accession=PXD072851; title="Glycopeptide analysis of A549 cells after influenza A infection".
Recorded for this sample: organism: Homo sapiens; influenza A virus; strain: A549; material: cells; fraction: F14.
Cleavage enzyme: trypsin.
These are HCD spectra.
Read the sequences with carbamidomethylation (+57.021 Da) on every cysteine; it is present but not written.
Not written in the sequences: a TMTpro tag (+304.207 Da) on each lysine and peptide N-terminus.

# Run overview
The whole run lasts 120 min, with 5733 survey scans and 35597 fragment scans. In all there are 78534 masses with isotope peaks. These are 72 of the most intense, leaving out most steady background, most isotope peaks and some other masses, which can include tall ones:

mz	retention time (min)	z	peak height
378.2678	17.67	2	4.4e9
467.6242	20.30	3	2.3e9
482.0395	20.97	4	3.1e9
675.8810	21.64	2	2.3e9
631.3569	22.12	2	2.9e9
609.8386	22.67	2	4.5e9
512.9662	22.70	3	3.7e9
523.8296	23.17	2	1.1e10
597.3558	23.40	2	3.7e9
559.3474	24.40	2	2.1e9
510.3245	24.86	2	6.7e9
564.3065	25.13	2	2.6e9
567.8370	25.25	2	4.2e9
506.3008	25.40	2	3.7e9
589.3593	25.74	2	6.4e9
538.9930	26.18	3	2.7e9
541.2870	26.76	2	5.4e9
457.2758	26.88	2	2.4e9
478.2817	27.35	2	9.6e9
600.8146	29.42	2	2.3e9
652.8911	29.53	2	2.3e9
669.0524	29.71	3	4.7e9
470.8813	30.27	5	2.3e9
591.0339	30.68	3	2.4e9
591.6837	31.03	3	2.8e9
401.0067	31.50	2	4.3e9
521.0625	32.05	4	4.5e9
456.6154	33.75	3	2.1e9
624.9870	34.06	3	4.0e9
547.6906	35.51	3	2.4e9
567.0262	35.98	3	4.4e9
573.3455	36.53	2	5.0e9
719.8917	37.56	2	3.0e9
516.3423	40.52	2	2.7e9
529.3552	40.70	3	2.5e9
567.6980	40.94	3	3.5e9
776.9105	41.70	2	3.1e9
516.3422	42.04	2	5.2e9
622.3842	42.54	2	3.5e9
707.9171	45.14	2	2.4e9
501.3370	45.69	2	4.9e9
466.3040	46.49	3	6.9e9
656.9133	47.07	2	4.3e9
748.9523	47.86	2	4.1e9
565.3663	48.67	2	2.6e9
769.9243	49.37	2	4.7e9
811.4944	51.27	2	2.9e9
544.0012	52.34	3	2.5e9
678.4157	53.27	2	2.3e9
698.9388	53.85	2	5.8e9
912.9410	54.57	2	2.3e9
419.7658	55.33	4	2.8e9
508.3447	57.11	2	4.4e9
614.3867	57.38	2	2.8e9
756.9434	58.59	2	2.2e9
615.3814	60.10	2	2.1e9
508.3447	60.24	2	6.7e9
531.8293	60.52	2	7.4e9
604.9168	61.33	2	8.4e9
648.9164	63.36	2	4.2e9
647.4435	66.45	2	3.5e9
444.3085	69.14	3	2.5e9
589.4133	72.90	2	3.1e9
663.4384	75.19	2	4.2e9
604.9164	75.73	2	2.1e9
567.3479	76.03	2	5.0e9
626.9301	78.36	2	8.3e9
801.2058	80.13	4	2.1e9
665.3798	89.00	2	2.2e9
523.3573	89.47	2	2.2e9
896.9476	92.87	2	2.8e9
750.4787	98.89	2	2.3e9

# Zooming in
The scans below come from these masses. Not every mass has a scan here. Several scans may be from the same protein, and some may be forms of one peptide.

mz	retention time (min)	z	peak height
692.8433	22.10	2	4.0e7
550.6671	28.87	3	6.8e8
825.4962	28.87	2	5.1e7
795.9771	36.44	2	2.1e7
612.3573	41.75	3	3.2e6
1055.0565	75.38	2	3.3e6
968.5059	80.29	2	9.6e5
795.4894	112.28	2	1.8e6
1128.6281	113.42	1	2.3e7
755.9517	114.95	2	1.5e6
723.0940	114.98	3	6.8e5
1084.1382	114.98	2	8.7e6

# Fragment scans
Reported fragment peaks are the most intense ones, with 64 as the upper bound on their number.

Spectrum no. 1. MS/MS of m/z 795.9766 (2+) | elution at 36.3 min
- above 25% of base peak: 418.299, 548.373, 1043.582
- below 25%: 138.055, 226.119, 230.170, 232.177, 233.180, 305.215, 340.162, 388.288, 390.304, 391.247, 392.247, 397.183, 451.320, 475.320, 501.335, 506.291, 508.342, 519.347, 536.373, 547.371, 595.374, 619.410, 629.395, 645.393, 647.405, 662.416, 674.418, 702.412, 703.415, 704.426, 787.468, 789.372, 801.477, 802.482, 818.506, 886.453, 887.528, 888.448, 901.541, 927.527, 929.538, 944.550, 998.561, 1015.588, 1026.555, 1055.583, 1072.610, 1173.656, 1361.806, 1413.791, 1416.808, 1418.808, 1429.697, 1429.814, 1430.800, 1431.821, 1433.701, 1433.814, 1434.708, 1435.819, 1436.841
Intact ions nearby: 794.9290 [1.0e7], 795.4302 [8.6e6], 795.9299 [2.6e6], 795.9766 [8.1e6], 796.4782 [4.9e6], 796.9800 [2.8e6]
Call: LTQGPQNPK [confident]
Interpreted peaks:
226.119 internal-PQ
305.215 intact tag
340.162 internal-PQN
390.304 a(1)
397.183 internal-GPQN
418.299 b(1)
451.320 y(1)
501.335 b(2)-H2O
519.347 b(2)
548.373 y(2)
619.410 a(3)
629.395 b(3)-H2O
645.393 y(3)-NH3
647.405 b(3)
662.416 y(3)
704.426 b(4)
787.468 parent-NH3^2
801.477 b(5)
887.528 y(5)
901.541 a(6)
927.527 y(6)-NH3
929.538 b(6)
944.550 y(6)
1015.588 a(7)
1026.555 b(7)-NH3
1043.582 b(7)
1055.583 y(7)-NH3
1072.610 y(7)
1173.656 y(8)

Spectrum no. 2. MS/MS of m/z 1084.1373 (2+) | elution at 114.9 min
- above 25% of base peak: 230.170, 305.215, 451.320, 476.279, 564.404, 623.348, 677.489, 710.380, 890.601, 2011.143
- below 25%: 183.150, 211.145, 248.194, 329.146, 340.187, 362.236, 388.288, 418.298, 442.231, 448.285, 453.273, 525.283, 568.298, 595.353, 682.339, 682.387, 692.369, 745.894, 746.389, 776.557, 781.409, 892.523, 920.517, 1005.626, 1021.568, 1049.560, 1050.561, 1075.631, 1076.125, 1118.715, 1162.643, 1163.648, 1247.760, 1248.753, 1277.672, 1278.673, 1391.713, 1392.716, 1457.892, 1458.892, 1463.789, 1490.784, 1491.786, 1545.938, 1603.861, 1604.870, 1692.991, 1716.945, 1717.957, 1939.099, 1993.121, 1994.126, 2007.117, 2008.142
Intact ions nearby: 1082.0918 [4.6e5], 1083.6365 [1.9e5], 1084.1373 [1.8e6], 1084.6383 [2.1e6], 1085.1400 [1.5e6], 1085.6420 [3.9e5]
Call: GNFSPLELDNVLLK [confident]
Interpreted peaks:
183.150 internal-PL-CO
211.145 internal-PL
305.215 intact tag
329.146 internal-DNV
340.187 internal-PLE
362.236 b(1)
442.231 internal-LDNV
448.285 a(2)
451.320 y(1)
453.273 internal-PLEL
476.279 b(2)
564.404 y(2)
568.298 internal-PLELD
595.353 a(3)
623.348 b(3)
677.489 y(3)
682.339 internal-PLELDN
682.387 a(4)
692.369 b(4)-H2O
710.380 b(4)
776.557 y(4)
890.601 y(5)
892.523 a(6)
920.517 b(6)
1005.626 y(6)
1021.568 a(7)
1049.560 b(7)
1050.561 b(7) iso1
1075.631 parent-NH3^2
1076.125 parent-NH3^2 iso1
1118.715 y(7)
1162.643 b(8)
1163.648 b(8) iso1
1247.760 y(8)
1248.753 y(8) iso1
1277.672 b(9)
1278.673 b(9) iso1
1391.713 b(10)
1392.716 b(10) iso1
1457.892 y(10)
1490.784 b(11)
1491.786 b(11) iso1
1603.861 b(12)
1716.945 b(13)

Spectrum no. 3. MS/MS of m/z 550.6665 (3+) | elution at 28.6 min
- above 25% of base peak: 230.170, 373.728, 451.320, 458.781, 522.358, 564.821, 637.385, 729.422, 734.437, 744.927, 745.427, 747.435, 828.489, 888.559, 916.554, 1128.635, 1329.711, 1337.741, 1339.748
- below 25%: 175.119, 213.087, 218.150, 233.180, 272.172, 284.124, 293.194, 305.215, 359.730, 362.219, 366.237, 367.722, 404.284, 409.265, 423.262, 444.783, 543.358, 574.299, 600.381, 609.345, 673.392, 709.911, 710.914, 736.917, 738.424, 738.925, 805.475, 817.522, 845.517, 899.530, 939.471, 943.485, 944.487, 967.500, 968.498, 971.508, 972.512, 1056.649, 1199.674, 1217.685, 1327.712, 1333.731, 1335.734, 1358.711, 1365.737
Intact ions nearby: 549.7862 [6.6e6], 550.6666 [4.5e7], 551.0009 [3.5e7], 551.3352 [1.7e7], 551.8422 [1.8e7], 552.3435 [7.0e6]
Call: VRGEVAPDAK [confident]
Interpreted peaks:
213.087 internal-PD
284.124 internal-APD
305.215 intact tag
367.722 y(4)^2
373.728 b(4)^2
404.284 b(1)
423.262 b(5)^2
451.320 y(1)
458.781 b(6)^2
522.358 y(2)
543.358 b(2)-NH3
564.821 b(8)^2
600.381 b(3)-NH3
637.385 y(3)
729.422 b(4)-NH3
734.437 y(4)
805.475 y(5)
817.522 a(5)
828.489 b(5)-NH3
845.517 b(5)
888.559 a(6)
899.530 b(6)-NH3
916.554 b(6)
1128.635 b(8)
1199.674 b(9)

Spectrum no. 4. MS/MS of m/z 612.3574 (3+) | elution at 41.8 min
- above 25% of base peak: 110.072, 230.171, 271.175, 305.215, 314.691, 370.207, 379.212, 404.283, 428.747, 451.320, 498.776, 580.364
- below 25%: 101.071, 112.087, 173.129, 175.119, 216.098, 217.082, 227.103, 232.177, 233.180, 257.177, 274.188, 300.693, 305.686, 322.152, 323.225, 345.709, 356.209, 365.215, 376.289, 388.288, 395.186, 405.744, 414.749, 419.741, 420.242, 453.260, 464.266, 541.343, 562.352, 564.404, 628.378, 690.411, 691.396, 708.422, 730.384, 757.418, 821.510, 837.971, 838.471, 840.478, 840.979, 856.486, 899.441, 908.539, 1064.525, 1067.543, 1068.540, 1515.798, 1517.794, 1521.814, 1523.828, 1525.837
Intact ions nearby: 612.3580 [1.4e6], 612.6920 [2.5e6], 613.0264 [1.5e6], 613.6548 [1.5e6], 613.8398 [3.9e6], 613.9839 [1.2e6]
Call: VHSEVASLQEK [confident]
Interpreted peaks:
101.071 immonium Q
110.072 immonium H
217.082 internal-SE
271.175 b(2)^2
305.215 intact tag
305.686 b(3)-H2O^2
314.691 b(3)^2
345.709 y(3)-H2O^2
370.207 b(4)-H2O^2
376.289 a(1)
379.212 b(4)^2
404.283 b(1)
419.741 b(5)-H2O^2
428.747 b(5)^2
451.320 y(1)
464.266 b(6)^2
498.776 b(7)-H2O^2
541.343 b(2)
562.352 y(2)-H2O
580.364 y(2)
628.378 b(3)
690.411 y(3)-H2O
691.396 y(3)-NH3
708.422 y(3)
757.418 b(4)
821.510 y(4)
838.471 b(5)-H2O
856.486 b(5)
908.539 y(5)

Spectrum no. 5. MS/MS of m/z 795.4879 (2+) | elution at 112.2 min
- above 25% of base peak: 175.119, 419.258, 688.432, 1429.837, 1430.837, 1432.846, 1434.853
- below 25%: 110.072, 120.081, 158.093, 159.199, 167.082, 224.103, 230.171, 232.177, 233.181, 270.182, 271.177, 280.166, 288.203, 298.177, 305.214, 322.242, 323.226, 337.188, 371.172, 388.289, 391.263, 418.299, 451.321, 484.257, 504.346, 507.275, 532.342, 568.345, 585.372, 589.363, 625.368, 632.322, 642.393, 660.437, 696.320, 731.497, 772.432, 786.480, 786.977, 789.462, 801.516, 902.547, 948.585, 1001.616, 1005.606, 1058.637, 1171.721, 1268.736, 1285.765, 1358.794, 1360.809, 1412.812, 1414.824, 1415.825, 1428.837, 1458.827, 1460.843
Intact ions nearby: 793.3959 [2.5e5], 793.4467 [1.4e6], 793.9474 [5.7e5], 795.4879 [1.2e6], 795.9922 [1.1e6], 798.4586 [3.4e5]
Call: NLGVIFGPSLIR [confident]
Interpreted peaks:
120.081 immonium F
158.093 y(1)-NH3
175.119 y(1)
270.182 internal-LGV
271.177 y(2)-NH3
280.166 internal-PSL-H2O
288.203 y(2)
298.177 internal-PSL
305.214 intact tag
391.263 a(1)
419.258 b(1)
504.346 a(2)
532.342 b(2)
568.345 y(5)-NH3
585.372 y(5)
589.363 b(3)
625.368 y(6)-NH3
642.393 y(6)
660.437 a(4)
688.432 b(4)
772.432 y(7)-NH3
786.480 parent-H2O^2
786.977 parent-NH3^2
789.462 y(7)
801.516 b(5)
902.547 y(8)
948.585 b(6)
1001.616 y(9)
1005.606 b(7)
1058.637 y(10)
1171.721 y(11)

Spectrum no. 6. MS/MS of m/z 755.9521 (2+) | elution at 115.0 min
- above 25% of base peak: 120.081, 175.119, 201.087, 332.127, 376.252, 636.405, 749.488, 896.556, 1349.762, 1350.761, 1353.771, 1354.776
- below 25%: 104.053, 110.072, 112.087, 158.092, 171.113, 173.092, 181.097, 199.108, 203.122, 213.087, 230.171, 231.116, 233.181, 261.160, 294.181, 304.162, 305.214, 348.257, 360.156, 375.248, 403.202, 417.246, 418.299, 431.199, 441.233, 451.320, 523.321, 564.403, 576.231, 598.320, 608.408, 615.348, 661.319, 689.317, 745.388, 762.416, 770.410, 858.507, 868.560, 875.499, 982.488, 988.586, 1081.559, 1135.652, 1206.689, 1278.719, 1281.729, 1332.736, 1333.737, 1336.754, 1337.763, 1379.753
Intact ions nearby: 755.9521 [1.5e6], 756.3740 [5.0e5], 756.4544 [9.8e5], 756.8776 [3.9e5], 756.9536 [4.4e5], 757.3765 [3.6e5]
Call: AFLLFPTIER [confident]
Interpreted peaks:
112.087 immonium R-NH3
120.081 immonium F
158.092 y(1)-NH3
175.119 y(1)
304.162 y(2)
305.214 intact tag
348.257 a(1)
376.252 b(1)
417.246 y(3)
441.233 internal-PTIE
523.321 b(2)
598.320 y(5)-NH3
608.408 a(3)
615.348 y(5)
636.405 b(3)
745.388 y(6)-NH3
749.488 b(4)
762.416 y(6)
868.560 a(5)
875.499 y(7)
896.556 b(5)
988.586 y(8)
1135.652 y(9)

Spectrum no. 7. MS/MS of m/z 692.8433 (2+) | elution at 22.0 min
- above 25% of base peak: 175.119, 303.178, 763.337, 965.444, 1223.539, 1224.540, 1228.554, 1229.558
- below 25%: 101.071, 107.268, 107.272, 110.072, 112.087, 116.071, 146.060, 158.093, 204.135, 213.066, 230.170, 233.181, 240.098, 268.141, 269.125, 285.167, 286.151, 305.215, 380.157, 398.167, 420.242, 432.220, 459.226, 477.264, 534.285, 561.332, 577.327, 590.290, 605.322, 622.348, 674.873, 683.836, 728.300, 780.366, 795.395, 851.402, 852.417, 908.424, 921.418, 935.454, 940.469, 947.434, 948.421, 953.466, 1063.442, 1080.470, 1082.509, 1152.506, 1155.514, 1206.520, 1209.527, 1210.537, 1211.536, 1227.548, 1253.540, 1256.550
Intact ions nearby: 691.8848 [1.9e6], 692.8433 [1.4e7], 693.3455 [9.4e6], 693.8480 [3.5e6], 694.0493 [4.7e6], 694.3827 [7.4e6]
Call: DGGAW[Trp->Kynurenin]GTEQR [probable]
Interpreted peaks:
101.071 immonium Q
112.087 immonium R-NH3
158.093 y(1)-NH3
175.119 y(1)
285.167 y(2)-H2O
286.151 y(2)-NH3
303.178 y(2)
305.215 intact tag
420.242 b(1)
432.220 y(3)
477.264 b(2)
534.285 b(3)
577.327 a(4)
590.290 y(5)
605.322 b(4)
683.836 parent-H2O^2
763.337 y(6)-NH3
780.366 y(6)
795.395 b(5)
851.402 y(7)
852.417 b(6)
908.424 y(8)
935.454 b(7)-H2O
947.434 y(9)-H2O
948.421 y(9)-NH3
953.466 b(7)
965.444 y(9)
1082.509 b(8)

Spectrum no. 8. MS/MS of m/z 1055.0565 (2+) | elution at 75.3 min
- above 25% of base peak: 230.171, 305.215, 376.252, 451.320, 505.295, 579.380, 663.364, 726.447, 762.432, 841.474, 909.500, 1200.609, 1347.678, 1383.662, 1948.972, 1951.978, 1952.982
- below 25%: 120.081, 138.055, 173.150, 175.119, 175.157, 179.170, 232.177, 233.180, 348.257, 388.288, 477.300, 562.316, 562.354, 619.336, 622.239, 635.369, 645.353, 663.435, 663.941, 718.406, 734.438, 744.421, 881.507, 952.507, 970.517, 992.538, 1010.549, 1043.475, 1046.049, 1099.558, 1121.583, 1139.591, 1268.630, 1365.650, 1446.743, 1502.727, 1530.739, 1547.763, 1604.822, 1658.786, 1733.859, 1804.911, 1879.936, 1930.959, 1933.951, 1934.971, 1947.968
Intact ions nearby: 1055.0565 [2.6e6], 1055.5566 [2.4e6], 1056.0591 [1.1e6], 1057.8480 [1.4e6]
Call: AEGTVFTEEDFQK [confident]
Interpreted peaks:
120.081 immonium F
305.215 intact tag
348.257 a(1)
376.252 b(1)
451.320 y(1)
477.300 a(2)
505.295 b(2)
562.316 b(3)
562.354 y(2)-NH3
579.380 y(2)
635.369 a(4)
645.353 b(4)-H2O
663.364 b(4)
726.447 y(3)
734.438 a(5)
744.421 b(5)-H2O
762.432 b(5)
841.474 y(4)
881.507 a(6)
909.500 b(6)
952.507 y(5)-H2O
970.517 y(5)
992.538 b(7)-H2O
1010.549 b(7)
1046.049 parent-H2O^2
1099.558 y(6)
1121.583 b(8)-H2O
1139.591 b(8)
1200.609 y(7)
1268.630 b(9)
1347.678 y(8)
1365.650 b(10)-H2O
1383.662 b(10)
1446.743 y(9)
1502.727 a(11)
1530.739 b(11)
1604.822 y(11)
1658.786 b(12)
1733.859 y(12)

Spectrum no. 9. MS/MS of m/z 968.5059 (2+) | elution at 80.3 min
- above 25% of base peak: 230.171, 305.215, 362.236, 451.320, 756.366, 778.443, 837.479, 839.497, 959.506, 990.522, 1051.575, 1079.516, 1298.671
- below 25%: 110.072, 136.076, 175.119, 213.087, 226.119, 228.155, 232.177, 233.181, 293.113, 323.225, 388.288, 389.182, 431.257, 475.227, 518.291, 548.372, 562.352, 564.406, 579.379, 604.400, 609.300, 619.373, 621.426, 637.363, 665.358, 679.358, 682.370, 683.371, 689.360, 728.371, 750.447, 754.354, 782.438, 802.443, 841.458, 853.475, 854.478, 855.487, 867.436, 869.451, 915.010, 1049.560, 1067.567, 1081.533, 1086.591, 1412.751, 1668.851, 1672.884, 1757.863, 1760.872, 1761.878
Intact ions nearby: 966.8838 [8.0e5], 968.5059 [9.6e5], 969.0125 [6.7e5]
Call: no reliable match

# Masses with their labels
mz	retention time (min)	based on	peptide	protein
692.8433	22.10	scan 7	DGGAW[Trp->Kynurenin]GTEQR	LGALS1
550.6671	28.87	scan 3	VRGEVAPDAK	LGALS1
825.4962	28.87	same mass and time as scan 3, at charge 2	VRGEVAPDAK	LGALS1
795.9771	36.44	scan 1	LTQGPQNPK	ACOT9
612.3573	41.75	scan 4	VHSEVASLQEK	ACOT9
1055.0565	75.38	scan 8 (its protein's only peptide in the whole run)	AEGTVFTEEDFQK	RPS19BP1 (rests on one peptide)
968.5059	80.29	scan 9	unlabelled	-
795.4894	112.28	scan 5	NLGVIFGPSLIR	ARHGAP29
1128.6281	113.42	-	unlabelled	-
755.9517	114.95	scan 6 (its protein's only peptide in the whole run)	AFLLFPTIER	LDAH (rests on one peptide)
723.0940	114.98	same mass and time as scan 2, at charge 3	GNFSPLELDNVLLK	ARHGAP29
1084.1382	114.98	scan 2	GNFSPLELDNVLLK	ARHGAP29

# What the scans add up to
- Scans 1 and 4: 2 peptides of Acyl-coenzyme A thioesterase 9, mitochondrial (ACOT9, Q9Y305). These scans cover residues 22-30 and 373-383 of its 439 residues.
- Scans 2 and 5: 2 peptides of Rho GTPase-activating protein 29 (ARHGAP29, Q52LW3). These scans cover residues 187-200 and 841-852 of its 1261 residues.
- Scans 3 and 7: 2 peptides of Galectin-1 (LGALS1, P09382). These scans cover residues 20-29 and 65-74 of its 135 residues.